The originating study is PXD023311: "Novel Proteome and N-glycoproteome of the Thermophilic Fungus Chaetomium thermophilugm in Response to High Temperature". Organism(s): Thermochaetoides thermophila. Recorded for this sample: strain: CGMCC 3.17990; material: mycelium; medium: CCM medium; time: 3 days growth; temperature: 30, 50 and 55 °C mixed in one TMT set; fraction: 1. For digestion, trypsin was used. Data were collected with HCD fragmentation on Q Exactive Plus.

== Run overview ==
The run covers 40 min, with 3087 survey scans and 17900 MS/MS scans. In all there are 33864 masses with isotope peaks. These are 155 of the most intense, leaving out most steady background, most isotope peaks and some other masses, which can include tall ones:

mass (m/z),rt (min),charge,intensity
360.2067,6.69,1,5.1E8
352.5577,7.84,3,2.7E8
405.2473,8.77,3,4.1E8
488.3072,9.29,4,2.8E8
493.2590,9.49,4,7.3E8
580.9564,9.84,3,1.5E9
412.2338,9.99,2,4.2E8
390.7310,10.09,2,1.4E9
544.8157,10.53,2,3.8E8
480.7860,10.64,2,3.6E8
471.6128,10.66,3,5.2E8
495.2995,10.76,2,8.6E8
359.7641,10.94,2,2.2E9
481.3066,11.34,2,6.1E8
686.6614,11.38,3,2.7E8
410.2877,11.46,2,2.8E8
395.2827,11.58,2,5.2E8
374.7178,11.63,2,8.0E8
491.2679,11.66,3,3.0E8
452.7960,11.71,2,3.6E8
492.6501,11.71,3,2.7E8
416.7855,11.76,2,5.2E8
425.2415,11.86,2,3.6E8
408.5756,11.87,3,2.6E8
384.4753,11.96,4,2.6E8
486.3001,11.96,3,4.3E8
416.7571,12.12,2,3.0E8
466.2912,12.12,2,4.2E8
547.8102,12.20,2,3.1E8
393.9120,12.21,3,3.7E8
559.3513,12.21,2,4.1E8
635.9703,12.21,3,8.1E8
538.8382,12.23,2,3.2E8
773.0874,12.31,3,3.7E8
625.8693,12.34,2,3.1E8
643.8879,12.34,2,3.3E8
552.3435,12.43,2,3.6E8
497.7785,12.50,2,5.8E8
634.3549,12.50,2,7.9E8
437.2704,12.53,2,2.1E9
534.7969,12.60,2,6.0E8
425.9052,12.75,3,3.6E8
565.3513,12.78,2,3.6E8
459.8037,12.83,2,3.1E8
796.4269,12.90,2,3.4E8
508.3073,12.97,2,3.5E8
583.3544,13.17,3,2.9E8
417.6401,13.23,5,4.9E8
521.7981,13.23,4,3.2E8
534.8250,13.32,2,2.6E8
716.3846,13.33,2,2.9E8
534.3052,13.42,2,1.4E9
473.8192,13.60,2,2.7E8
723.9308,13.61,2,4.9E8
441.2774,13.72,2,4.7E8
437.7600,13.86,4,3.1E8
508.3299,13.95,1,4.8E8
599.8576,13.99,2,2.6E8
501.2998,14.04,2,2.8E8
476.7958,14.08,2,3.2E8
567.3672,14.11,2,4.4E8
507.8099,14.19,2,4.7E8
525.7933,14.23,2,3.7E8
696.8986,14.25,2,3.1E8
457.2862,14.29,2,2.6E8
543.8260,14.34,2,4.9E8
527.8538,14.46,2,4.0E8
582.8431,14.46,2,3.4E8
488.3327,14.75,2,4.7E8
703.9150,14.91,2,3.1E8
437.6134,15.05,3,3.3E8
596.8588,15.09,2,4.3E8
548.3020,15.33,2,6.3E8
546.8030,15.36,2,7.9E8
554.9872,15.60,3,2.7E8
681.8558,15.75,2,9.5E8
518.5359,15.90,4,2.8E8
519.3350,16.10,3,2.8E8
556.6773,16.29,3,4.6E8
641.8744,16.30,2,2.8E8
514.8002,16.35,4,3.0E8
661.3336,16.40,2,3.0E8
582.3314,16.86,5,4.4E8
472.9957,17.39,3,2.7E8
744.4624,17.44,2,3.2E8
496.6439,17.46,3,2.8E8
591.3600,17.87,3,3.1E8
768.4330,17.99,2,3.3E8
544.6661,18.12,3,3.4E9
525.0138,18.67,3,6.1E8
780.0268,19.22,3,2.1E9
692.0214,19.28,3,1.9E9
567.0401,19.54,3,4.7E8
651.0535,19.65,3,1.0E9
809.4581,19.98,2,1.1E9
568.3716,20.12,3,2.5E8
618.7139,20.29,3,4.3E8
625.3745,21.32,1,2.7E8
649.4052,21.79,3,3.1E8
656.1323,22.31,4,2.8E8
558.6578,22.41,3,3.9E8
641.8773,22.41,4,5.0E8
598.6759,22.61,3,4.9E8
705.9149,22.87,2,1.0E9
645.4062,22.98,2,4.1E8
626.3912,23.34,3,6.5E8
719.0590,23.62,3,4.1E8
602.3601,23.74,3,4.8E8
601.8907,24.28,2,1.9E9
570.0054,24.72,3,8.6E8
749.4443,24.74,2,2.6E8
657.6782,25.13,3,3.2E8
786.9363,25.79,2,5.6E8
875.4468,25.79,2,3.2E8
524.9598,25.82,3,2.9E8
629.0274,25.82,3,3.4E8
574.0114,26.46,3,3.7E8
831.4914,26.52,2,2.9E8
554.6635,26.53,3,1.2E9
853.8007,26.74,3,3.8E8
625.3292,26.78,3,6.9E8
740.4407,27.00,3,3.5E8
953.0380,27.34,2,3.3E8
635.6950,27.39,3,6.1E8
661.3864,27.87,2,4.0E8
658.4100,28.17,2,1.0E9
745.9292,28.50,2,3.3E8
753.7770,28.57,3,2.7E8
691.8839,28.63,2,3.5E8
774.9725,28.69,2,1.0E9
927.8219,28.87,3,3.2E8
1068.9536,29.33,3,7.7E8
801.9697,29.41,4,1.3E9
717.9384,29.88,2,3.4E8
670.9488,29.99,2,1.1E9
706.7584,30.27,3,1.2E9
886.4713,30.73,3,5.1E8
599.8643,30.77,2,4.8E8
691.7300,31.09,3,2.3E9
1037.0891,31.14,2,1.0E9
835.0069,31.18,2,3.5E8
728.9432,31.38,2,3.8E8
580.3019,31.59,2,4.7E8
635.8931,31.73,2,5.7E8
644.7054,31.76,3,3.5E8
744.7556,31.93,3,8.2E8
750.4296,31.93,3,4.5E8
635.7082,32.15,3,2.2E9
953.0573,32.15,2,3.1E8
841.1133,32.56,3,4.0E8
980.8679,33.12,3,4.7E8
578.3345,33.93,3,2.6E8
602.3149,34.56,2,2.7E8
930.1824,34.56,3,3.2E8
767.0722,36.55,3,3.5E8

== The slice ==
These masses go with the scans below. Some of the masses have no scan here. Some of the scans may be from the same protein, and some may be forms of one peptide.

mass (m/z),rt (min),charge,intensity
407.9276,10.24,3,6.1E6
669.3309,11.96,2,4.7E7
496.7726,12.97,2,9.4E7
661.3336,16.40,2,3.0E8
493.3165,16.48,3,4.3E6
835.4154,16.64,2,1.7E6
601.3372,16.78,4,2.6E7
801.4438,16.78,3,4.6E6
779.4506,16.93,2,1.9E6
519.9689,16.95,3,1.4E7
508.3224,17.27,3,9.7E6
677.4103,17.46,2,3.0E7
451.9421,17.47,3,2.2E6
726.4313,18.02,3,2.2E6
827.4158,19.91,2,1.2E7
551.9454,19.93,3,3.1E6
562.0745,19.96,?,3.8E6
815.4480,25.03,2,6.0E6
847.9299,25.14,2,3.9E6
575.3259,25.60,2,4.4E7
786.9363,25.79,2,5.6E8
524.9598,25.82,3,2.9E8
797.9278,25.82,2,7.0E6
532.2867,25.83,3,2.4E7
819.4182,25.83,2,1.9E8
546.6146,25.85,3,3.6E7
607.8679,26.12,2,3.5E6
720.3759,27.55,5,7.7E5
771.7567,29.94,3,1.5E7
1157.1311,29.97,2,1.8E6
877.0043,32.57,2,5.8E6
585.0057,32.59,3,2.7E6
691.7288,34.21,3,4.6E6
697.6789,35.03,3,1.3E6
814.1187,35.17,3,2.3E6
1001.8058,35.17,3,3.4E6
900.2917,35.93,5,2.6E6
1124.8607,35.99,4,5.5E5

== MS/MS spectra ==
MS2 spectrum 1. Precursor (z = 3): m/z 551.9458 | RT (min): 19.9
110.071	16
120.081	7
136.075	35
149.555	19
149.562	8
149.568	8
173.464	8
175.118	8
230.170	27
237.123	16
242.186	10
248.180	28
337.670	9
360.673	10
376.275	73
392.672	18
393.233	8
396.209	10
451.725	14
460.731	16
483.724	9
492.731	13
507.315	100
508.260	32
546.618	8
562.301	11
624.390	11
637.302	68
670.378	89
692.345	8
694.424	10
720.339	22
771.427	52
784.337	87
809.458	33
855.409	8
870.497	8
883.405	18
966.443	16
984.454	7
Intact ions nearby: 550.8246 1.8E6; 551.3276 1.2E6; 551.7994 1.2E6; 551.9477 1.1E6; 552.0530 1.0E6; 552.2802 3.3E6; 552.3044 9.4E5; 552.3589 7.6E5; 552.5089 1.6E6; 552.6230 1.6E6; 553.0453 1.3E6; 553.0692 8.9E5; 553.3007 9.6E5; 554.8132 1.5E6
Match: [+229.1629]-YDEM[+15.9949]VTYMK[+229.1629]
Probability correct: 0.99
Labelled peaks: 136.08: imm Y, 230.17: tag ion, 376.28: y1, 393.23: b1, 507.32: y2, 508.26: b2, 637.30: b3, 670.38: y3, 720.34: b4-CH4SO, 771.43: y4, 784.34: b4, 855.41: a5, 870.50: y5, 883.41: b5, 966.44: b6-H2O, 984.45: b6

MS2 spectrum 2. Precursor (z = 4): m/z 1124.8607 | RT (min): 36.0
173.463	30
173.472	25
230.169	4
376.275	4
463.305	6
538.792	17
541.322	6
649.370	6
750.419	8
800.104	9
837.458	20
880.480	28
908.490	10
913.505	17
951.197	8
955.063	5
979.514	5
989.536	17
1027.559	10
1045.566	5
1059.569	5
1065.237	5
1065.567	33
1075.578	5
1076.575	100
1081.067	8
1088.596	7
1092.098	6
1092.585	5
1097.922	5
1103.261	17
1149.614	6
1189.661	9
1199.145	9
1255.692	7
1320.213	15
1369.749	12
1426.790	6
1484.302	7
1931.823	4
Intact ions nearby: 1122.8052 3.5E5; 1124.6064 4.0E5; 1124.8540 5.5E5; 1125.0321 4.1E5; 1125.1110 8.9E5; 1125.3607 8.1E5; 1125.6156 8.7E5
Match: [+229.1629]-HK[+229.1629]IEDELEK[+229.1629]VC[+57.0215]NDVLEVLDNNLIPAASTGESK[+229.1629]
Probability correct: 0.99
Labelled peaks: 230.17: tag ion, 376.28: y1, 463.31: y2, 538.79: y9++, 541.32: b5++, 649.37: y4, 750.42: y5, 837.46: y6, 880.48: b16+++, 908.49: y7, 913.51: b17+++, 951.20: b18+++, 955.06: b10++, 979.51: y8, 989.54: b19+++, 1027.56: b20+++, 1065.57: b21+++, 1076.58: y9, 1092.10: b12++, 1103.26: b22+++, 1149.61: b13++, 1189.66: y10, 1199.15: b14++, 1255.69: b15++, 1320.21: b16++, 1369.75: b17++

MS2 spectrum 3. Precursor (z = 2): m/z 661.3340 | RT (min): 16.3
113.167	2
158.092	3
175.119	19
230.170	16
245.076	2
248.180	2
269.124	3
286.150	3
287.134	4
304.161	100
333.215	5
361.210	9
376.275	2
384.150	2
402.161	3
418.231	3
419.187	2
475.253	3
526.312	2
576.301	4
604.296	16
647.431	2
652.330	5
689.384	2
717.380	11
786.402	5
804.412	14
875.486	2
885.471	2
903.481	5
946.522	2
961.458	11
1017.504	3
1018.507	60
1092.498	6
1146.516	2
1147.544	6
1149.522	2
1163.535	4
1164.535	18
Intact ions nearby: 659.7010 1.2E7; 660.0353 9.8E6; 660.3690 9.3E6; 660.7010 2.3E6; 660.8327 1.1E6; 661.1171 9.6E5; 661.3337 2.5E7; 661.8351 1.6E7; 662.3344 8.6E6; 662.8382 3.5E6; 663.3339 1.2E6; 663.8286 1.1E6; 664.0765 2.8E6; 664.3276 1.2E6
Match: [+229.1629]-MGGELSVDER
Probability correct: 0.99
Labelled peaks: 158.09: y1-NH3, 175.12: y1, 230.17: tag ion, 245.08: int. DE, 286.15: y2-H2O, 287.13: y2-NH3, 304.16: y2, 333.22: a1, 361.21: b1, 402.16: y3-NH3, 418.23: b2, 419.19: y3, 475.25: b3, 576.30: a4, 604.30: b4, 652.33: precursor-H2O++, 689.38: a5, 717.38: b5, 786.40: b6-H2O, 804.41: b6, 875.49: a7, 885.47: b7-H2O, 903.48: b7, 961.46: y9, 1018.51: b8, 1147.54: b9

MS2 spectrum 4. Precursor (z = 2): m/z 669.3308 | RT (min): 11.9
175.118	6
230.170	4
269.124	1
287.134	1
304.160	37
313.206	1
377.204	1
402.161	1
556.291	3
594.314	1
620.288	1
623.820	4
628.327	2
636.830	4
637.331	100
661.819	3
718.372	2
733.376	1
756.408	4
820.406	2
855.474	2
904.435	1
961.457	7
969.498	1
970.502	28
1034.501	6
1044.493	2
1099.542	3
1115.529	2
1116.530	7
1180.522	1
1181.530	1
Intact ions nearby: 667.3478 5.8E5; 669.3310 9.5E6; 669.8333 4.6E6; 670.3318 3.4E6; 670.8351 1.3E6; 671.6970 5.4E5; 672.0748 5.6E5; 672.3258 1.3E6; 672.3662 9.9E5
Against scan 3, the neutral mass is about 15.99 Da heavier. The peaks in common include scan 3's y1, y2 and y9. Moved by the same mass: that scan's b1 to 377.20, b4 to 620.29, b5 to 733.38, b6 to 820.41, b8 to 1034.50.
Match: [+229.1629]-M[+15.9949]GGELSVDER
Probability correct: 0.99
Labelled peaks: 175.12: y1, 230.17: tag ion, 287.13: y2-NH3, 304.16: y2, 377.20: b1, 402.16: y3-NH3, 556.29: b4-CH4SO, 620.29: b4, 637.33: precursor-CH4SO++, 718.37: y6, 733.38: b5, 756.41: b6-CH4SO, 820.41: b6, 855.47: b7-CH4SO, 904.44: y8, 961.46: y9, 970.50: b8-CH4SO, 1034.50: b8, 1099.54: b9-CH4SO

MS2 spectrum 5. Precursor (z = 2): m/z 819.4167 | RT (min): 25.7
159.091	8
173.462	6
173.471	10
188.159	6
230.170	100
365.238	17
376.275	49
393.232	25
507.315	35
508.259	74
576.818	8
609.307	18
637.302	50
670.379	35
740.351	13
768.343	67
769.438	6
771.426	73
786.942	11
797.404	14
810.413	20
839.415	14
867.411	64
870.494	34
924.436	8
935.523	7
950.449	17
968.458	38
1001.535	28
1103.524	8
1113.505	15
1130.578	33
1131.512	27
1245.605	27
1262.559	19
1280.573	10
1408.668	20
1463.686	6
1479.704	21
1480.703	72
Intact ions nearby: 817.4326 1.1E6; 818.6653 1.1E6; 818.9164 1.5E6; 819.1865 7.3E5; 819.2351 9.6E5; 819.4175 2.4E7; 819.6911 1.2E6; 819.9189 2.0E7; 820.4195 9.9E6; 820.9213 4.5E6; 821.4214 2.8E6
Relative to scan 1, the neutral mass is about 16.00 Da lighter. Shared peaks include scan 1's b1, b2, b3, y1, y2, y3, y4 and y5. Shifted by that mass: that scan's b4 to 768.34, b5 to 867.41, b6 to 968.46.
Match: [+229.1629]-YDEMVTYMK[+229.1629]
Probability correct: 0.99
Labelled peaks: 230.17: tag ion, 365.24: a1, 376.28: y1, 393.23: b1, 507.32: y2, 508.26: b2, 609.31: a3, 637.30: b3, 670.38: y3, 740.35: a4, 768.34: b4, 771.43: y4, 810.41: precursor-H2O++, 839.42: a5, 867.41: b5, 870.49: y5, 950.45: b6-H2O, 968.46: b6, 1001.54: y6, 1103.52: a7, 1113.51: b7-H2O, 1130.58: y7, 1131.51: b7, 1245.61: y8, 1262.56: b8

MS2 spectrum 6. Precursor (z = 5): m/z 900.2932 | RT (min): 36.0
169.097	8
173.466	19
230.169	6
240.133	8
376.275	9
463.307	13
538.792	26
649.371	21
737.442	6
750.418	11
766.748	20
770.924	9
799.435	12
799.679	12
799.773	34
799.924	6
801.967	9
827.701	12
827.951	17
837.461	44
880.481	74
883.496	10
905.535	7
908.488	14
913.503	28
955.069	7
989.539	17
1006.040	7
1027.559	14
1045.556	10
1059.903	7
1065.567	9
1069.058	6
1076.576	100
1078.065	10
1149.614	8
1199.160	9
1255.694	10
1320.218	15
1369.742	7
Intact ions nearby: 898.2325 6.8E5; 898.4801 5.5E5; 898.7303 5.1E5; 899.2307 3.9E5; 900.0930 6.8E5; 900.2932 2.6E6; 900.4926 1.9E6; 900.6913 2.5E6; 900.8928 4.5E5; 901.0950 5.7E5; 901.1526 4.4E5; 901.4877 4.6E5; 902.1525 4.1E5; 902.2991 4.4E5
Match: [+229.1629]-HK[+229.1629]IEDELEK[+229.1629]VC[+57.0215]NDVLEVLDNNLIPAASTGESK[+229.1629] at M+1
Probability correct: 0.95
Labelled peaks: 169.10: int. PA, 230.17: tag ion, 240.13: int. PAA, 376.28: y1, 463.31: y2, 538.79: y9++, 649.37: y4, 750.42: y5, 766.75: b13+++, 799.77: b14+++, 880.48: b16+++, 905.54: b9++, 908.49: y7, 913.50: b17+++, 955.07: b10++, 989.54: b19+++, 1027.56: b20+++, 1065.57: b21+++, 1076.58: y9, 1149.61: b13++, 1199.16: b14++, 1255.69: b15++, 1320.22: b16++, 1369.74: b17++

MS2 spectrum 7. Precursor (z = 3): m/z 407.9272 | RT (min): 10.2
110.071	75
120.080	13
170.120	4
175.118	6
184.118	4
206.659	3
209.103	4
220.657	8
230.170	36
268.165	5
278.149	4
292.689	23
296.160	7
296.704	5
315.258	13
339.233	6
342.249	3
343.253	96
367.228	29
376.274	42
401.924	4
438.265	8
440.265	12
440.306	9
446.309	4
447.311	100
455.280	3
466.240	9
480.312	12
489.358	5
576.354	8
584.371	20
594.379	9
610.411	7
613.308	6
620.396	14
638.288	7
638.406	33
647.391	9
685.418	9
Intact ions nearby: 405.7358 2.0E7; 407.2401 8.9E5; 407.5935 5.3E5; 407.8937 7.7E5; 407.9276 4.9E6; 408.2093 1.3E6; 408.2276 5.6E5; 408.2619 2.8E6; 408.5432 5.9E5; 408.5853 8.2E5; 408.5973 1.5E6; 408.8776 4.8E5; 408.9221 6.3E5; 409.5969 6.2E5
Match: [+229.1629]-LPPTHAK[+229.1629]
Probability correct: 0.99
Labelled peaks: 110.07: imm H, 209.10: int. HA, 230.17: tag ion, 278.15: int. PPT-H2O, 292.69: y3++, 296.16: int. PPT, 315.26: a1, 343.25: b1, 376.27: y1, 401.92: precursor-H2O+++, 440.27: y6++, 440.31: b2, 447.31: y2, 584.37: y3, 610.41: a4, 620.40: b4-H2O, 638.41: b4, 685.42: y4

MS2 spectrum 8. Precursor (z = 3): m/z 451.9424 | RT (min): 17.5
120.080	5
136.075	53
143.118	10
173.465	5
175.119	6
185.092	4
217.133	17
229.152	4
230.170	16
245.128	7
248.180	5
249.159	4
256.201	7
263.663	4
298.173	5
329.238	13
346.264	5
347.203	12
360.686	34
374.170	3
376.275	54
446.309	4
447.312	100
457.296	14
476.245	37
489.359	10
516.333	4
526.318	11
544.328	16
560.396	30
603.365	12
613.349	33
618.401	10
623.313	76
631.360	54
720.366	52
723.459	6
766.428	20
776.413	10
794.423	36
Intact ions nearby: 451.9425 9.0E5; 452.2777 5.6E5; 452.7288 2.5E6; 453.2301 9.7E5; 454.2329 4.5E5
Match: [+229.1629]-VQSSYLAK[+229.1629]
Probability correct: 0.99
Labelled peaks: 136.08: imm Y, 230.17: tag ion, 329.24: b1, 376.28: y1, 447.31: y2, 457.30: b2, 516.33: a3, 526.32: b3-H2O, 544.33: b3, 560.40: y3, 603.37: a4, 613.35: b4-H2O, 631.36: b4, 723.46: y4, 766.43: a5, 776.41: b5-H2O, 794.42: b5

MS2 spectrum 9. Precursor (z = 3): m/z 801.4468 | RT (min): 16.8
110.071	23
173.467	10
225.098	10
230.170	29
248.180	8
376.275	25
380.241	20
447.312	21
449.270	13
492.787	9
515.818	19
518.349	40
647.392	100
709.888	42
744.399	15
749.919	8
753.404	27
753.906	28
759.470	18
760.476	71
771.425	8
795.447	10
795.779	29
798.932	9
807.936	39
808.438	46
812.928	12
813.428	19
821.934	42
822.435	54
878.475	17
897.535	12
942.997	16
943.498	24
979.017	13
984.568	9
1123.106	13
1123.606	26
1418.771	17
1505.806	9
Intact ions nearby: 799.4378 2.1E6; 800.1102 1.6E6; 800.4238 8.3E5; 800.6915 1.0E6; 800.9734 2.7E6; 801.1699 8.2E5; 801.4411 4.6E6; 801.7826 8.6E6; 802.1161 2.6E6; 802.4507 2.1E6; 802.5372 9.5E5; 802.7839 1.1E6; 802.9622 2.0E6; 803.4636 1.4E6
Match: [+229.1629]-K[+229.1629]GDIASIC[+57.0215]DSHIEAAK[+229.1629]
Probability correct: 0.99
Labelled peaks: 110.07: imm H, 225.10: int. SH, 230.17: tag ion, 376.28: y1, 380.24: b3++, 447.31: y2, 449.27: y6++, 492.79: y7++, 515.82: b6++, 518.35: y3, 647.39: y4, 709.89: b9++, 744.40: b10-H2O++, 753.40: b10++, 753.91: b10++ iso1, 759.47: b3, 760.48: y5, 795.45: precursor-H2O+++, 795.78: precursor-NH3+++, 812.93: b11-H2O++, 813.43: b11-H2O++ iso1, 821.93: b11++, 822.44: y13++, 878.48: b12++, 897.54: y6, 943.00: b13++, 943.50: b13++ iso1, 984.57: y7, 1418.77: b9, 1505.81: b10

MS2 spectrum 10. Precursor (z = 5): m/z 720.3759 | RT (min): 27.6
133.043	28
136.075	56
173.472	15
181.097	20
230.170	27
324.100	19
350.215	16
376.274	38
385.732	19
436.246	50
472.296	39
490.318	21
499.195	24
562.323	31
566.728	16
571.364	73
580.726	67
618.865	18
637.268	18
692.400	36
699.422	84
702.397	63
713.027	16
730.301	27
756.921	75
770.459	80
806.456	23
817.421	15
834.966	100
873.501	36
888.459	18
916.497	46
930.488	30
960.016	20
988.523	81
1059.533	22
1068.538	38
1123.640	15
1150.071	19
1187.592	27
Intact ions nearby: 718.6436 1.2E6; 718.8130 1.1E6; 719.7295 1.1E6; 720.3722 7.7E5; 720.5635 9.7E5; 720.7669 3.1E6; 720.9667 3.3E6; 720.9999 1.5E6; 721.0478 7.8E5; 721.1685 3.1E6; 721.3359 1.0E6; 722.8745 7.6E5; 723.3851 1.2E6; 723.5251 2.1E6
Match: none found

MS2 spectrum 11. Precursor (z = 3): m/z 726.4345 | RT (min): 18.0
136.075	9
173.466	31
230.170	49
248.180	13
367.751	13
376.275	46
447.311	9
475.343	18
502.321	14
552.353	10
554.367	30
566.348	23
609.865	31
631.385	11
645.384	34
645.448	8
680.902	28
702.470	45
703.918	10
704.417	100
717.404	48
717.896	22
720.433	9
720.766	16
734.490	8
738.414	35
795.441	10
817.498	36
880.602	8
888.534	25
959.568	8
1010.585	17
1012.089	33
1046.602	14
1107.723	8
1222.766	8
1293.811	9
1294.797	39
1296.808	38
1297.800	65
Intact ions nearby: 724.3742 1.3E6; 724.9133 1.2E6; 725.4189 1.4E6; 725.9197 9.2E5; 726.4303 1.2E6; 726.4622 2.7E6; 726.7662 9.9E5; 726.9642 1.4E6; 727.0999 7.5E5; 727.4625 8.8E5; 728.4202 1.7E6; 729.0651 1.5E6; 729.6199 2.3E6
Match: [+229.1629]-FK[+229.1629]PATQSAAN[+0.9840]GGLVK[+229.1629]
Probability correct: 0.99
Labelled peaks: 230.17: tag ion, 367.75: b2++, 376.28: y1, 475.34: y2, 502.32: b5++, 566.35: b6++, 609.87: b7++, 645.38: b8++, 645.45: y4, 680.90: b9++, 702.47: y5, 720.43: precursor-H2O+++, 720.77: precursor-H2O+++ iso1, 734.49: b2, 738.41: b10++, 795.44: b12++, 817.50: y6, 888.53: y7, 959.57: y8, 1046.60: y9

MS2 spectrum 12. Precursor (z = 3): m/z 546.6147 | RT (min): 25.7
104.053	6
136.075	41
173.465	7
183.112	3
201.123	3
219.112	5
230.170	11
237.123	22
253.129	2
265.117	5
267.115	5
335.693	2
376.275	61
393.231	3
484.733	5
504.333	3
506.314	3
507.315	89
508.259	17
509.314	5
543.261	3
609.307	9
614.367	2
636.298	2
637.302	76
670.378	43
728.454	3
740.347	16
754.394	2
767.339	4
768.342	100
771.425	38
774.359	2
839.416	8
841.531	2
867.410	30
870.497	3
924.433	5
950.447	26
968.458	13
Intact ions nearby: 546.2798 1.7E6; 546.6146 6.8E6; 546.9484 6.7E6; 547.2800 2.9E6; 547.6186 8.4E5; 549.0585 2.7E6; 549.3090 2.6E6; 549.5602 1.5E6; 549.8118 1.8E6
Same neutral mass as scan 5, at another charge and at about the same time. The peaks in common include that scan's b4, b5, b6, y1, y2, y3, y4 and y5.
Match: [+229.1629]-YDEMVTYMK[+229.1629]
Probability correct: 0.99
Labelled peaks: 104.05: imm M, 136.08: imm Y, 183.11: int. VT-H2O, 201.12: int. VT, 230.17: tag ion, 237.12: int. TY-CO, 265.12: int. TY, 335.69: y3++, 376.28: y1, 393.23: b1, 507.32: y2, 508.26: b2, 609.31: a3, 637.30: b3, 670.38: y3, 740.35: a4, 754.39: y4-NH3, 768.34: b4, 771.43: y4, 839.42: a5, 867.41: b5, 870.50: y5, 950.45: b6-H2O, 968.46: b6

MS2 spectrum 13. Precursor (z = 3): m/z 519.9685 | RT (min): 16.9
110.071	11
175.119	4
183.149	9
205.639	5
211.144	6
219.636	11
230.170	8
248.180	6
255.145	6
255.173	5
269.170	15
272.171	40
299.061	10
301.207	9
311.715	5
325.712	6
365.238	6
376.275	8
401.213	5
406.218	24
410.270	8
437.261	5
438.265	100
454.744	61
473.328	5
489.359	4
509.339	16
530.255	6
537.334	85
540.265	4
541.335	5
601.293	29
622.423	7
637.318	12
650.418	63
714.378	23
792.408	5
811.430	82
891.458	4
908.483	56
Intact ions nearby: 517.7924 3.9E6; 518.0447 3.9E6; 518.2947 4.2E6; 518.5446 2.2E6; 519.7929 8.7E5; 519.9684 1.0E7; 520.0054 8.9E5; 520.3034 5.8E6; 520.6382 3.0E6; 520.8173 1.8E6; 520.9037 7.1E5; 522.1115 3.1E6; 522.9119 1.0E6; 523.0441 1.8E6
Match: [+229.1629]-AHVLPPLAEEPR
Probability correct: 0.99
Labelled peaks: 110.07: imm H, 175.12: y1, 183.15: int. LP-CO, 211.14: int. LP, 219.64: b2++, 230.17: tag ion, 255.15: y2-NH3, 269.17: b3++, 272.17: y2, 301.21: b1, 325.71: b4++, 401.21: y3, 406.22: y7++, 410.27: a2, 438.27: b2, 454.74: y8++, 509.34: a3, 530.26: y4, 537.33: b3, 540.27: int. PLAEE, 601.29: y5, 622.42: a4, 637.32: int. PPLAEE, 650.42: b4, 714.38: y6, 811.43: y7, 891.46: y8-NH3, 908.48: y8

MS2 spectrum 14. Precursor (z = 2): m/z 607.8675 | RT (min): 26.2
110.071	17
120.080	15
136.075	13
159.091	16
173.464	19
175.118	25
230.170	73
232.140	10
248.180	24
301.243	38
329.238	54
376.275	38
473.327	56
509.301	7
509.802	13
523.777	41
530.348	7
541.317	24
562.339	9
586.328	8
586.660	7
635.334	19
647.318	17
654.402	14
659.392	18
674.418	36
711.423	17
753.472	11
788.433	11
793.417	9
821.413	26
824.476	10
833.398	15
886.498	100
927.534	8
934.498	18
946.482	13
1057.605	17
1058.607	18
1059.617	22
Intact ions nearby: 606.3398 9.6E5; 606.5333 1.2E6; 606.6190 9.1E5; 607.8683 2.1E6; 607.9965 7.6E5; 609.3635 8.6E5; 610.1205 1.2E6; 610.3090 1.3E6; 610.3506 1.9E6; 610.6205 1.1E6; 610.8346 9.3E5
Match: [+229.1629]-VPDLVSSLR
Probability correct: 0.99
Labelled peaks: 175.12: y1, 230.17: tag ion, 301.24: a1, 329.24: b1, 541.32: b3, 654.40: b4, 674.42: y6, 753.47: b5, 886.50: y8, 927.53: b7

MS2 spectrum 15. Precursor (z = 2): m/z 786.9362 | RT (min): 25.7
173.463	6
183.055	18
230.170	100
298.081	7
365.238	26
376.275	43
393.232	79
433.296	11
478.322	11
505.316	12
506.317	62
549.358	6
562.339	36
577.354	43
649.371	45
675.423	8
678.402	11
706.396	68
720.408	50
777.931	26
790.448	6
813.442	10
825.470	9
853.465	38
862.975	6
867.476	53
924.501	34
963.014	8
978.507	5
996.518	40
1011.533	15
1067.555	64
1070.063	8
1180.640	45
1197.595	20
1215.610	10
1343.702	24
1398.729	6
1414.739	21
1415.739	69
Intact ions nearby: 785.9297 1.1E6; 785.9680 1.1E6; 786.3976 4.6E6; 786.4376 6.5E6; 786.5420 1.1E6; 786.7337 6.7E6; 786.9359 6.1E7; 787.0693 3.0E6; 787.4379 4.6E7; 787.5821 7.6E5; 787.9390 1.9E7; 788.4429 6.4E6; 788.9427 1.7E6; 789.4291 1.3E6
Match: [+229.1629]-YLAEFASGEK[+229.1629]
Probability correct: 0.99
Labelled peaks: 230.17: tag ion, 365.24: a1, 376.28: y1, 393.23: b1, 478.32: a2, 505.32: y2, 506.32: b2, 549.36: a3, 562.34: y3, 577.35: b3, 649.37: y4, 678.40: a4, 706.40: b4, 720.41: y5, 777.93: precursor-H2O++, 825.47: a5, 853.47: b5, 867.48: y6, 924.50: b6, 978.51: y7-H2O, 996.52: y7, 1011.53: b7, 1067.56: y8, 1180.64: y9, 1197.60: b9

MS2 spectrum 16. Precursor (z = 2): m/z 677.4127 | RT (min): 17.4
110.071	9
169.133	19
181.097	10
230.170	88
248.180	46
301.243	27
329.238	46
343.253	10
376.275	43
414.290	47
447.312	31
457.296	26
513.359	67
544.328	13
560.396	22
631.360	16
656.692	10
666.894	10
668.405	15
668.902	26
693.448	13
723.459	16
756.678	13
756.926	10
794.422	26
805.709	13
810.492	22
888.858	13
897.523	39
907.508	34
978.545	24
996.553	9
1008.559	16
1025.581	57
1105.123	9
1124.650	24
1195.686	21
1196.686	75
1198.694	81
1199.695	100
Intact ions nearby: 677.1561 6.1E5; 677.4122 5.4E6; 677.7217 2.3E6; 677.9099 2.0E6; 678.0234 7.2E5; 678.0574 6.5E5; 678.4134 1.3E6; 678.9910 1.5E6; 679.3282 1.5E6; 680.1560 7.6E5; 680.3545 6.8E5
The same neutral mass as scan 8, in a different charge state and at about the same time. The peaks in common include that scan's b2, b3, b4, b5, y1, y2, y3 and y4.
Match: [+229.1629]-VQSSYLAK[+229.1629]
Probability correct: 0.99
Labelled peaks: 230.17: tag ion, 301.24: a1, 329.24: b1, 376.28: y1, 447.31: y2, 457.30: b2, 544.33: b3, 560.40: y3, 631.36: b4, 668.41: precursor-H2O++, 668.90: precursor-NH3++, 723.46: y4, 794.42: b5, 810.49: y5, 897.52: y6, 907.51: b6, 978.55: b7, 1008.56: y7-NH3, 1025.58: y7

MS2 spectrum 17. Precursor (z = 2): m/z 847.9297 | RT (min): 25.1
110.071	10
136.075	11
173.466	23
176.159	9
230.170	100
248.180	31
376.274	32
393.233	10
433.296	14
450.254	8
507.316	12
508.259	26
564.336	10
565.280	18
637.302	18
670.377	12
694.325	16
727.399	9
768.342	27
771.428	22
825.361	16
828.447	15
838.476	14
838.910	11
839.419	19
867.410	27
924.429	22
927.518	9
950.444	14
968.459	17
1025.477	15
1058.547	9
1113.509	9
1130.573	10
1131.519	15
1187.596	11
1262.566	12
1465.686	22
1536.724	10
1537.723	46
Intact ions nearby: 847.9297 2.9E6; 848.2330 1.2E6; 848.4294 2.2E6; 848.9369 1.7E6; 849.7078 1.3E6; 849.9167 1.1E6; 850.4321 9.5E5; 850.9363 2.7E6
Compared with scan 12, the neutral mass is about 57.02 Da heavier. The peaks in common include that scan's b1, b2, b3, b4, b5, b6 and y1. Shifted by that mass: scan 12's y2 to 564.34, y3 to 727.40, y4 to 828.45, y5 to 927.52.
Match: [+229.1629]-YDEMVTYM[+57.0215]K[+229.1629]
Probability correct: 0.75
Close rivals: something unlisted (confidence 0.25)
Labelled peaks: 136.08: imm Y, 230.17: tag ion, 376.27: y1, 393.23: b1, 508.26: b2, 564.34: y2, 637.30: b3, 727.40: y3, 768.34: b4, 828.45: y4, 839.42: precursor-NH3++, 867.41: b5, 927.52: y5, 950.44: b6-H2O, 968.46: b6, 1058.55: y6, 1113.51: b7-H2O, 1131.52: b7, 1187.60: y7

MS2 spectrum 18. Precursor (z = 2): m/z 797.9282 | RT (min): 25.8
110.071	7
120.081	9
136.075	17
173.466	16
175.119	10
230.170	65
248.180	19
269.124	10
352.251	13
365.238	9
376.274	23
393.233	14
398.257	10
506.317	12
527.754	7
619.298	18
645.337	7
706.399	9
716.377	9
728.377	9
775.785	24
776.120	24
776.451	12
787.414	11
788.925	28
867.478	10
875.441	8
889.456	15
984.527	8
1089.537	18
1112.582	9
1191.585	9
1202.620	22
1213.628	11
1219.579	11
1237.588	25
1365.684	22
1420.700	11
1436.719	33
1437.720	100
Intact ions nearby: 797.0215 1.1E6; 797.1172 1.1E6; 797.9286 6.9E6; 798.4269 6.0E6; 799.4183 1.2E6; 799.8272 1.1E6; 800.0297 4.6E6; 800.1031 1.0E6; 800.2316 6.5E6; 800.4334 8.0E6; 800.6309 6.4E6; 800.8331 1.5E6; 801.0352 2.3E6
Match: [+229.1629]-YLAEFASGEK[+229.1629] with a sodium ion in place of a proton (+21.982 Da) (unlocalised)
Probability correct: 0.40
Close rivals: something unlisted (confidence 0.60)
Labelled peaks: 120.08: imm F, 136.08: imm Y, 230.17: tag ion, 365.24: a1, 376.27: y1, 393.23: b1, 506.32: b2, 706.40: b4, 788.93: precursor-H2O++, 889.46: y6, 1089.54: y8, 1191.59: a9, 1202.62: y9, 1219.58: b9

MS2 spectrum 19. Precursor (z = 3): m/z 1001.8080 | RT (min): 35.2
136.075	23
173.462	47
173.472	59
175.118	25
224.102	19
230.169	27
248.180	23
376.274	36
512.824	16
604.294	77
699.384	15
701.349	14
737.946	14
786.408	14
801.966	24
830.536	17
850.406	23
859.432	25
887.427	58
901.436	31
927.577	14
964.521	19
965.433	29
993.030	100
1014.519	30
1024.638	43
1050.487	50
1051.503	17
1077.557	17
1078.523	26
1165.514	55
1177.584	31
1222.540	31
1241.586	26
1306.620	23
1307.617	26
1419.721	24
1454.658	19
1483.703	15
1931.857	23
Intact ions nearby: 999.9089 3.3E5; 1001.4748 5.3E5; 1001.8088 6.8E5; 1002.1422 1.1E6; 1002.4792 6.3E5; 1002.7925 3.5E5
Match: [+229.1629]-DVC[+57.0215]PWYDGPSLLEYLDSM[+15.9949]QALER at M+1
Probability correct: 0.99
Labelled peaks: 136.08: imm Y, 175.12: y1, 230.17: tag ion, 604.29: b3, 701.35: b4, 786.41: y7-CH4SO, 850.41: y7, 859.43: a5, 887.43: b5, 901.44: y8-CH4SO, 965.43: y8, 1014.52: y9-CH4SO, 1050.49: b6, 1078.52: y9, 1165.51: b7, 1177.58: y10-CH4SO, 1222.54: b8, 1241.59: y10, 1306.62: y11-CH4SO, 1307.62: y11-CH4SO iso1, 1483.70: y12

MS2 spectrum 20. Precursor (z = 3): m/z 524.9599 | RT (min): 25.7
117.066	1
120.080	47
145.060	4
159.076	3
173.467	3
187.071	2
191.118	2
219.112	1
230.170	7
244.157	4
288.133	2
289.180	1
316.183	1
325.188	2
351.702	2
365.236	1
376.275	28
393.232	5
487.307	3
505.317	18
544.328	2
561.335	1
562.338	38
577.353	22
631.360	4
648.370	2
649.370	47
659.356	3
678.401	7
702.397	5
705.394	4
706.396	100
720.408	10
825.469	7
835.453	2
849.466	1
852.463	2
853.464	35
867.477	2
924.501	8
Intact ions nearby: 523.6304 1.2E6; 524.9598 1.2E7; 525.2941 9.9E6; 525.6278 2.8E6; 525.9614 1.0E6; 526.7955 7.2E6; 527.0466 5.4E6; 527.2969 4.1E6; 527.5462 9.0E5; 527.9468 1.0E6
The same neutral mass as scan 15, at another charge and at about the same time. The peaks in common include that scan's b5, b6, y1, y2, y3, y4, y5 and y6.
Match: [+229.1629]-YLAEFASGEK[+229.1629]
Probability correct: 0.99
Labelled peaks: 117.07: int. SG-CO, 120.08: imm F, 145.06: int. SG, 159.08: int. AS, 187.07: int. GE, 191.12: int. FA-CO, 219.11: int. FA, 230.17: tag ion, 244.16: y2-H2O++, 316.18: y4-H2O++, 325.19: y4++, 351.70: y5-H2O++, 365.24: a1, 376.28: y1, 393.23: b1, 487.31: y2-H2O, 505.32: y2, 544.33: y3-H2O, 562.34: y3, 577.35: b3, 631.36: y4-H2O, 649.37: y4, 678.40: a4, 702.40: y5-H2O, 706.40: b4, 720.41: y5, 825.47: a5, 835.45: b5-H2O, 849.47: y6-H2O, 853.46: b5, 867.48: y6, 924.50: b6

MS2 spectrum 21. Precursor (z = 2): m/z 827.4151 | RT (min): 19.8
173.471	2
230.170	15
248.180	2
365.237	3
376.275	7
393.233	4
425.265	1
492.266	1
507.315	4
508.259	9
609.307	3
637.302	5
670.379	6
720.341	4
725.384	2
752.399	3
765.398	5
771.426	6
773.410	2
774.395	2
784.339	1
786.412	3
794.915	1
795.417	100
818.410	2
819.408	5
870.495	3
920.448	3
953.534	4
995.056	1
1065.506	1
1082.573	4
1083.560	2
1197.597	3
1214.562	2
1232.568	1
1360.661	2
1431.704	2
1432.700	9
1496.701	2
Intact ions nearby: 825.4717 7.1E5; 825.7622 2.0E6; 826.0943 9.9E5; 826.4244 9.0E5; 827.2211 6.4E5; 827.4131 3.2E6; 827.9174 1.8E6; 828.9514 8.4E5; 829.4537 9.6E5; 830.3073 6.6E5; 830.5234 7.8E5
Same neutral mass as scan 1, in a different charge state and at about the same time. The peaks in common include scan 1's b2, b3, b4, y1, y2, y3, y4 and y5.
Match: [+229.1629]-YDEM[+15.9949]VTYMK[+229.1629]
Probability correct: 0.99
Labelled peaks: 230.17: tag ion, 365.24: a1, 376.28: y1, 393.23: b1, 507.32: y2, 508.26: b2, 609.31: a3, 637.30: b3, 670.38: y3, 720.34: b4-CH4SO, 771.43: y4, 784.34: b4, 795.42: precursor-CH4SO++, 818.41: precursor-H2O++, 819.41: b5-CH4SO, 870.50: y5, 953.53: y6-CH4SO, 1082.57: y7-CH4SO, 1197.60: y8-CH4SO, 1214.56: b8-CH4SO

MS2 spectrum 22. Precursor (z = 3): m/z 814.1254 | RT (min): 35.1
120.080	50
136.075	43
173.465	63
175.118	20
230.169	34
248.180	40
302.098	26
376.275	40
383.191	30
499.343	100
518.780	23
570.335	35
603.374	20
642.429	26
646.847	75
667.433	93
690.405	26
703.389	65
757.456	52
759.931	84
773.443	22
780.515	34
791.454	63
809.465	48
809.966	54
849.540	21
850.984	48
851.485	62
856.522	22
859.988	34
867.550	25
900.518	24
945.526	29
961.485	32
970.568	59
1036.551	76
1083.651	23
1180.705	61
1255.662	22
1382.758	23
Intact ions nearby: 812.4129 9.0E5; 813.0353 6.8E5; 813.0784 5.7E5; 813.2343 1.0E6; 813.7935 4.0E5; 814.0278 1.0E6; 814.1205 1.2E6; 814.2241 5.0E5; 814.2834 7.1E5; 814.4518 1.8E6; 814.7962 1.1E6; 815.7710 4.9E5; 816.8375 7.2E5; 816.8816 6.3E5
Match: [+229.1629]-M[+15.9949]LLSTPGIDSPLNVDVAALLR
Probability correct: 0.99
Labelled peaks: 175.12: y1, 230.17: tag ion, 383.19: int. PGID, 603.37: b3, 642.43: y6, 690.41: b4, 757.46: y7, 773.44: b5-H2O, 791.45: b5, 856.52: y8, 945.53: b7, 970.57: y9, 1083.65: y10, 1180.71: y11, 1382.76: y13

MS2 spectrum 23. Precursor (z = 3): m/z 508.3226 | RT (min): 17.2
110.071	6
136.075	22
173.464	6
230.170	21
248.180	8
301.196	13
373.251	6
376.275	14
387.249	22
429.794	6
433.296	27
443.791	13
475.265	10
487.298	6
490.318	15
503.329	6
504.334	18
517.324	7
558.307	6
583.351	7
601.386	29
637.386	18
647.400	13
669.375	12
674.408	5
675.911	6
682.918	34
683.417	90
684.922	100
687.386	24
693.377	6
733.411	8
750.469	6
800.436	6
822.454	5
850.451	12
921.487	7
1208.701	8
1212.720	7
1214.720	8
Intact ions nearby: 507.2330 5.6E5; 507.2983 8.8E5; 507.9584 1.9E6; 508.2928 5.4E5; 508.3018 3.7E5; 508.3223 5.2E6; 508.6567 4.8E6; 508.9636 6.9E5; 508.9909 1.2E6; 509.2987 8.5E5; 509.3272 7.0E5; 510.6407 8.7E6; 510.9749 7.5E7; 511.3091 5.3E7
Match: [+229.1629]-GK[+229.1629]EIFGGK[+229.1629]
Probability correct: 0.99
Labelled peaks: 230.17: tag ion, 376.28: y1, 387.25: b3++, 433.30: y2, 443.79: b4++, 490.32: y3, 517.32: b5++, 637.39: y4, 750.47: y5

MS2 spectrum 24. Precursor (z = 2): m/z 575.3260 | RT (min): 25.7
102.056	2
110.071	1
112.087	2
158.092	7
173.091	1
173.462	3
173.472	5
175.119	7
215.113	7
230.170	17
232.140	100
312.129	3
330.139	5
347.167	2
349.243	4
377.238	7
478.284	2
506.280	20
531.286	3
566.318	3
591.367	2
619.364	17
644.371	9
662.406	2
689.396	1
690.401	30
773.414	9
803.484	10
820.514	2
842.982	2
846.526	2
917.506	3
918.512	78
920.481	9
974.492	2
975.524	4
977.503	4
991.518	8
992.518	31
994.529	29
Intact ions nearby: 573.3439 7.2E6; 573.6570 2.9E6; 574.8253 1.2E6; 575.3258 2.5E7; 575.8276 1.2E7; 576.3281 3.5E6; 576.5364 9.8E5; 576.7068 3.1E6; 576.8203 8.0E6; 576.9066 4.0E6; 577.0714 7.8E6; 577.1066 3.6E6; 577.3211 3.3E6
Match: [+229.1629]-FELALDGR
Probability correct: 0.99
Labelled peaks: 102.06: imm E, 112.09: imm R-NH3, 158.09: y1-NH3, 175.12: y1, 215.11: y2-NH3, 230.17: tag ion, 232.14: y2, 330.14: y3-NH3, 347.17: y3, 349.24: a1, 377.24: b1, 478.28: a2, 506.28: b2, 531.29: y5, 566.32: precursor-H2O++, 591.37: a3, 619.36: b3, 644.37: y6, 662.41: a4, 690.40: b4, 773.41: y7, 803.48: b5, 918.51: b6, 975.52: b7

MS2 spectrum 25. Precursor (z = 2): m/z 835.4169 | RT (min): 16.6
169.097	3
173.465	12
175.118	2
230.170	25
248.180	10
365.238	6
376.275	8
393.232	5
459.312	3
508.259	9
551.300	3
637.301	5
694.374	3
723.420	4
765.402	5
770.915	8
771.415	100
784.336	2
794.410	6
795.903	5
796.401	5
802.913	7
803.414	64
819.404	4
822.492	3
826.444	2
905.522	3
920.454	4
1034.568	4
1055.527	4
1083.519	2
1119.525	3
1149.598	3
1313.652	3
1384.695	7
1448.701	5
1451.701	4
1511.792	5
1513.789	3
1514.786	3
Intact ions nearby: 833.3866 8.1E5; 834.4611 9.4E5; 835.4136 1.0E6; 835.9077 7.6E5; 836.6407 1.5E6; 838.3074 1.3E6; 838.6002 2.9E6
Against scan 21, the neutral mass is about 16.00 Da heavier. Recurring here: that scan's b1, b2, b3, b4 and y1.
Match: [+229.1629]-YDEM[+15.9949]VTYM[+15.9949]K[+229.1629]
Probability correct: 0.90
Labelled peaks: 230.17: tag ion, 365.24: a1, 376.28: y1, 393.23: b1, 459.31: y2-CH4SO, 508.26: b2, 637.30: b3, 723.42: y4-CH4SO, 784.34: b4, 803.41: precursor-CH4SO++, 819.40: b5-CH4SO, 822.49: y5-CH4SO, 920.45: b6-CH4SO, 1083.52: b7-CH4SO

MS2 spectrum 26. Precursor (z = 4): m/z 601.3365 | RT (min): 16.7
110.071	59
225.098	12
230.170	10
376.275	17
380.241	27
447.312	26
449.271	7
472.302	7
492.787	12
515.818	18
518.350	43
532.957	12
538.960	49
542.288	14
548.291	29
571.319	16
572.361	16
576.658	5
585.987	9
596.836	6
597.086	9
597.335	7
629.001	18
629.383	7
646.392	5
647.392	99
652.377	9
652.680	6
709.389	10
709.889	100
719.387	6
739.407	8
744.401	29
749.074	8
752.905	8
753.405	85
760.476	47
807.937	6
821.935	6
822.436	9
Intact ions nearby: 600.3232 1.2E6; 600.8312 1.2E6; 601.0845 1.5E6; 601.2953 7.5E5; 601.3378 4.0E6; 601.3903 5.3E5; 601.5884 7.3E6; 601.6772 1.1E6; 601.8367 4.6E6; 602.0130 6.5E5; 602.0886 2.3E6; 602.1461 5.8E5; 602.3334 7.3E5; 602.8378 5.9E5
The same neutral mass as scan 9, in a different charge state and at about the same time. Shared peaks include that scan's y1, y2, y3, y4, y5, y6++, y7++ and y13++.
Match: [+229.1629]-K[+229.1629]GDIASIC[+57.0215]DSHIEAAK[+229.1629]
Probability correct: 0.99
Labelled peaks: 110.07: imm H, 225.10: int. SH, 230.17: tag ion, 376.28: y1, 380.24: b3++, 447.31: y2, 449.27: y6++, 472.30: b5++, 492.79: y7++, 515.82: b6++, 518.35: y3, 548.29: b11+++, 572.36: b7++, 585.99: b12+++, 596.84: precursor-H2O++++, 597.09: precursor-NH3++++, 597.34: precursor-NH3++++ iso1, 629.00: b13+++, 629.38: y4-H2O, 647.39: y4, 652.38: b8++, 652.68: b14+++, 709.89: b9++, 744.40: b10-H2O++, 753.41: b10++, 760.48: y5, 821.94: b11++, 822.44: y13++

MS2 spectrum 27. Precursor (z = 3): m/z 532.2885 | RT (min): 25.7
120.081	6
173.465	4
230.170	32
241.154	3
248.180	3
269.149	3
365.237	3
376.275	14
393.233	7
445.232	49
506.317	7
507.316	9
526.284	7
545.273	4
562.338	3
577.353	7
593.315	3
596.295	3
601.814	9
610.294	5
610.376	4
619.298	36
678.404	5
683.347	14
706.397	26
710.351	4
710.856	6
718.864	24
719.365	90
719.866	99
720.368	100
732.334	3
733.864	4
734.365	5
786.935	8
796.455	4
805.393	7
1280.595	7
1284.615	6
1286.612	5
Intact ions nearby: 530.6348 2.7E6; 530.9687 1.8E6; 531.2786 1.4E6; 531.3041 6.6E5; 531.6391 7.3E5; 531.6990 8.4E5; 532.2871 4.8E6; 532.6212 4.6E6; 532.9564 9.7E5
Compared with scan 20, the neutral mass is about 21.99 Da heavier. Recurring here: scan 20's b1, b3, b4 and y1.
Match: [+229.1629]-YLAEFASGEK[+229.1629] + a sodium ion in place of a proton (+21.982 Da) (site open)
Probability correct: 0.90
Labelled peaks: 120.08: imm F, 230.17: tag ion, 365.24: a1, 376.28: y1, 393.23: b1, 445.23: y6++, 506.32: b2, 526.28: precursor-H2O+++, 545.27: y8++, 577.35: b3, 601.81: y9++, 678.40: a4, 706.40: b4

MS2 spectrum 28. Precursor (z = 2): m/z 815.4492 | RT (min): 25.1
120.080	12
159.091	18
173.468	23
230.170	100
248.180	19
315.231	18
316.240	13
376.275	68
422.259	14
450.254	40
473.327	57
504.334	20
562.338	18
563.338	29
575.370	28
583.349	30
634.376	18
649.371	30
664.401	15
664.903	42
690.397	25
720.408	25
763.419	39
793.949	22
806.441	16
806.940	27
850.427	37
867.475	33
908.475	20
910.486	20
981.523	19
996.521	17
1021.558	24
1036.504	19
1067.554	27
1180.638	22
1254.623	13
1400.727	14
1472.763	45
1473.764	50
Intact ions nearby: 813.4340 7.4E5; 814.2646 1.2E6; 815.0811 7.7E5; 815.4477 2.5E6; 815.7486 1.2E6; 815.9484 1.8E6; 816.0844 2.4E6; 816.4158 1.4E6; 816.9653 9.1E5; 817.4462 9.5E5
Match: no confident match

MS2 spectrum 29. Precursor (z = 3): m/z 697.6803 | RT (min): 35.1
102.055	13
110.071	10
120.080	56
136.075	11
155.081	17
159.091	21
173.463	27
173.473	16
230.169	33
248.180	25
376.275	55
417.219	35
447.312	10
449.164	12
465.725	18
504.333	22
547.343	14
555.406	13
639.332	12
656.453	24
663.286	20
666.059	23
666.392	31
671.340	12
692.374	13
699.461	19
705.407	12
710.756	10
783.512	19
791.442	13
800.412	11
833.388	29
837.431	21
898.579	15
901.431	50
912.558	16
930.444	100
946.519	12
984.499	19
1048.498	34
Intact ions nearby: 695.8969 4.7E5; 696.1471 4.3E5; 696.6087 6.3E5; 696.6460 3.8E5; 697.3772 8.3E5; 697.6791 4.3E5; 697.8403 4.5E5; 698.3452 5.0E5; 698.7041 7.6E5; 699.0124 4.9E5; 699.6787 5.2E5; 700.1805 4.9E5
Match: [+229.1629]-M[+15.9949]FFTEFLPGLMDGQGR
Probability correct: 0.90
Labelled peaks: 102.06: imm E, 120.08: imm F, 230.17: tag ion, 417.22: y4, 465.73: y9++, 663.29: y6, 671.34: b3, 833.39: y8, 837.43: b5-CH4SO, 901.43: b5, 930.44: y9, 984.50: b6-CH4SO, 1048.50: b6

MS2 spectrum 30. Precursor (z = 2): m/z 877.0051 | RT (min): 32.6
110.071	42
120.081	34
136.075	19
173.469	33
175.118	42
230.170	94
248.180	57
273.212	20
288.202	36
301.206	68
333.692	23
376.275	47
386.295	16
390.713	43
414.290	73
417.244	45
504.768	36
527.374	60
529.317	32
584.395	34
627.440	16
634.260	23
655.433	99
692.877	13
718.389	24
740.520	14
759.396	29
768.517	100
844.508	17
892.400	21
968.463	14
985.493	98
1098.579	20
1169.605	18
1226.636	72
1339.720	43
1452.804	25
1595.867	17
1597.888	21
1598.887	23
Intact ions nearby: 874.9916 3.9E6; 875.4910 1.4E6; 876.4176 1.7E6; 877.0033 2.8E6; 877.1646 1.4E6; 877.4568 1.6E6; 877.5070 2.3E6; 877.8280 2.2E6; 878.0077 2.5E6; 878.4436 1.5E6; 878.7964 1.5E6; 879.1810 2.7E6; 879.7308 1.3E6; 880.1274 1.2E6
Match: [+229.1629]-ALLGAIPELNDELR
Probability correct: 0.99
Labelled peaks: 175.12: y1, 230.17: tag ion, 273.21: a1, 288.20: y2, 301.21: b1, 386.30: a2, 414.29: b2, 417.24: y3, 527.37: b3, 584.40: b4, 627.44: a5, 655.43: b5, 718.39: y13-NH3++, 740.52: a6, 759.40: y6, 768.52: b6, 968.46: y8-NH3, 985.49: y8, 1098.58: y9, 1169.61: y10, 1226.64: y11, 1339.72: y12, 1452.80: y13

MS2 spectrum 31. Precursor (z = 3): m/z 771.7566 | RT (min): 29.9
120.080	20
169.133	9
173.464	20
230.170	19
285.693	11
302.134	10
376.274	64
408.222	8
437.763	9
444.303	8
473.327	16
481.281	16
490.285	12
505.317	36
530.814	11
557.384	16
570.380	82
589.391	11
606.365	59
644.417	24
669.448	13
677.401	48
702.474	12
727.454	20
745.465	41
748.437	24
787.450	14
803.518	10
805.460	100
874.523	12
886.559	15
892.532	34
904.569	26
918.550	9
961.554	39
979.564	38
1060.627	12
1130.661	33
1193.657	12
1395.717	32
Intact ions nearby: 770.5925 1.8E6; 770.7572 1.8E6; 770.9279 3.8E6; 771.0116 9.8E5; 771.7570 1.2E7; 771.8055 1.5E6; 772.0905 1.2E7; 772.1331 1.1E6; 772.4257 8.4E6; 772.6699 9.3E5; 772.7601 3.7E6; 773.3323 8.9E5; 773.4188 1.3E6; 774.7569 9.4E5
Match: [+229.1629]-ITISTFSVDSDIGAATEK[+229.1629]
Probability correct: 0.99
Labelled peaks: 120.08: imm F, 230.17: tag ion, 302.13: int. SVD, 376.27: y1, 444.30: b2, 505.32: y2, 557.38: b3, 606.37: y3, 644.42: b4, 677.40: y4, 727.45: b5-H2O, 745.47: b5, 748.44: y5, 787.45: y6-H2O, 805.46: y6, 874.52: b6-H2O, 892.53: b6, 918.55: y7, 961.55: b7-H2O, 979.56: b7, 1060.63: b8-H2O, 1193.66: b9, 1395.72: b11

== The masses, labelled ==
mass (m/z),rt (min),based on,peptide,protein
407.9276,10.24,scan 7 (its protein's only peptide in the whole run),[+229.1629]-LPPTHAK[+229.1629],Elongation factor 1-alpha (G0SAK6) (rests on one peptide)
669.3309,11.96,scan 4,[+229.1629]-M[+15.9949]GGELSVDER,14-3-3 domain-containing protein (G0SBN0)
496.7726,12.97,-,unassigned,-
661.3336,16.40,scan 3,[+229.1629]-MGGELSVDER,14-3-3 domain-containing protein (G0SBN0)
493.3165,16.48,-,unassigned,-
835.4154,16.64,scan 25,[+229.1629]-YDEM[+15.9949]VTYM[+15.9949]K[+229.1629],14-3-3 domain-containing protein (G0SBN0)
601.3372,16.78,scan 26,[+229.1629]-K[+229.1629]GDIASIC[+57.0215]DSHIEAAK[+229.1629],Protein transport protein SEC31 (G0RZE3)
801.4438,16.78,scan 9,[+229.1629]-K[+229.1629]GDIASIC[+57.0215]DSHIEAAK[+229.1629],Protein transport protein SEC31 (G0RZE3)
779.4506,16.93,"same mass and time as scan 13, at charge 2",[+229.1629]-AHVLPPLAEEPR,ubiquitinyl hydrolase 1 (G0SF90)
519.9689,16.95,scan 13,[+229.1629]-AHVLPPLAEEPR,ubiquitinyl hydrolase 1 (G0SF90)
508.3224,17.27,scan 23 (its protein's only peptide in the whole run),[+229.1629]-GK[+229.1629]EIFGGK[+229.1629],Glutamine amidotransferase domain-containing protein (G0S6Z5) (rests on one peptide)
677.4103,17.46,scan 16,[+229.1629]-VQSSYLAK[+229.1629],Protein transport protein SEC31 (G0RZE3)
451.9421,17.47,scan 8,[+229.1629]-VQSSYLAK[+229.1629],Protein transport protein SEC31 (G0RZE3)
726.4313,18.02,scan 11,[+229.1629]-FK[+229.1629]PATQSAAN[+0.9840]GGLVK[+229.1629],RNA polymerase II transcriptional coactivator-like protein (G0SDB3)
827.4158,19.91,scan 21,[+229.1629]-YDEM[+15.9949]VTYMK[+229.1629],14-3-3 domain-containing protein (G0SBN0)
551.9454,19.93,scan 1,[+229.1629]-YDEM[+15.9949]VTYMK[+229.1629],14-3-3 domain-containing protein (G0SBN0)
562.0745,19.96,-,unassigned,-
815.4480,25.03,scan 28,unassigned,-
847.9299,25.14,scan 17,[+229.1629]-YDEMVTYM[+57.0215]K[+229.1629] (uncertain),"14-3-3 domain-containing protein (G0SBN0), if the peptide is right"
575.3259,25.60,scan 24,[+229.1629]-FELALDGR,ubiquitinyl hydrolase 1 (G0SF90)
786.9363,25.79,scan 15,[+229.1629]-YLAEFASGEK[+229.1629],14-3-3 domain-containing protein (G0SBN0)
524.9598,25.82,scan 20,[+229.1629]-YLAEFASGEK[+229.1629],14-3-3 domain-containing protein (G0SBN0)
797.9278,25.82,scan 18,[+229.1629]-YLAEFASGEK[+229.1629] with a sodium ion in place of a proton (+21.982 Da); the site is not settled (only a guess),"14-3-3 domain-containing protein (G0SBN0), if the peptide is right"
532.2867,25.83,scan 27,"[+229.1629]-YLAEFASGEK[+229.1629], carrying a sodium ion in place of a proton (+21.982 Da) at an undetermined site",14-3-3 domain-containing protein (G0SBN0)
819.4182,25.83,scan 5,[+229.1629]-YDEMVTYMK[+229.1629],14-3-3 domain-containing protein (G0SBN0)
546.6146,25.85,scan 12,[+229.1629]-YDEMVTYMK[+229.1629],14-3-3 domain-containing protein (G0SBN0)
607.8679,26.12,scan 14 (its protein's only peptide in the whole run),[+229.1629]-VPDLVSSLR,U3 small nucleolar RNA-associated protein 10 (G0S5L1) (rests on one peptide)
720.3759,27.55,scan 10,unassigned,-
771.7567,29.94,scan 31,[+229.1629]-ITISTFSVDSDIGAATEK[+229.1629],Protein transport protein SEC31 (G0RZE3)
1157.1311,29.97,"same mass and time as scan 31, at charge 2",[+229.1629]-ITISTFSVDSDIGAATEK[+229.1629],Protein transport protein SEC31 (G0RZE3)
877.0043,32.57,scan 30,[+229.1629]-ALLGAIPELNDELR,RNA polymerase II transcriptional coactivator-like protein (G0SDB3)
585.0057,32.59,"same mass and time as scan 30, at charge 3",[+229.1629]-ALLGAIPELNDELR,RNA polymerase II transcriptional coactivator-like protein (G0SDB3)
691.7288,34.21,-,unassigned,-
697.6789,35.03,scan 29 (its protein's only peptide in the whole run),[+229.1629]-M[+15.9949]FFTEFLPGLMDGQGR,Arginine N-methyltransferase 2-like protein (G0SCH2) (rests on one peptide)
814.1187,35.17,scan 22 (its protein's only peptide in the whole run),[+229.1629]-M[+15.9949]LLSTPGIDSPLNVDVAALLR,Putative ubiquitin protein (G0SCP1) (rests on one peptide)
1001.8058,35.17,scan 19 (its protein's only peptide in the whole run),[+229.1629]-DVC[+57.0215]PWYDGPSLLEYLDSM[+15.9949]QALER at M+1,Elongation factor 1-alpha (G0SAK6) (rests on one peptide)
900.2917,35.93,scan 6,[+229.1629]-HK[+229.1629]IEDELEK[+229.1629]VC[+57.0215]NDVLEVLDNNLIPAASTGESK[+229.1629] at M+1,14-3-3 domain-containing protein (G0SBN0)
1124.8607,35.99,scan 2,[+229.1629]-HK[+229.1629]IEDELEK[+229.1629]VC[+57.0215]NDVLEVLDNNLIPAASTGESK[+229.1629],14-3-3 domain-containing protein (G0SBN0)

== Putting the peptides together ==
- Scans 1, 2, 3, 4, 5, 6, 12, 15, 20, 21, 25 and 27: 4 peptides of 14-3-3 domain-containing protein (CTHT_0054160, G0SBN0, Chaetomium thermophilum). These scans cover residues 21-29, 34-43, 88-119 and 132-141 of its 269 residues. Scans 17 and 18 may belong here too.
- Scans 7 and 19: 2 peptides of Elongation factor 1-alpha (CTHT_0042620, G0SAK6, Chaetomium thermophilum). These scans cover residues 491-513 and 660-666 of its 718 residues.
- Scans 8, 9, 16, 26 and 31: 3 peptides of Protein transport protein SEC31 (CTHT_0002660, G0RZE3, Chaetomium thermophilum). These scans cover residues 401-418, 425-440 and 591-598 of its 1235 residues.
- Scans 11 and 30: 2 peptides of RNA polymerase II transcriptional coactivator-like protein (CTHT_0051160, G0SDB3, Chaetomium thermophilum). These scans cover residues 20-34 and 92-105 of its 157 residues.
- Scans 13 and 24: 2 peptides of ubiquitinyl hydrolase 1 (CTHT_0061210, G0SF90, Chaetomium thermophilum). These scans cover residues 81-92 and 902-909 of its 1195 residues.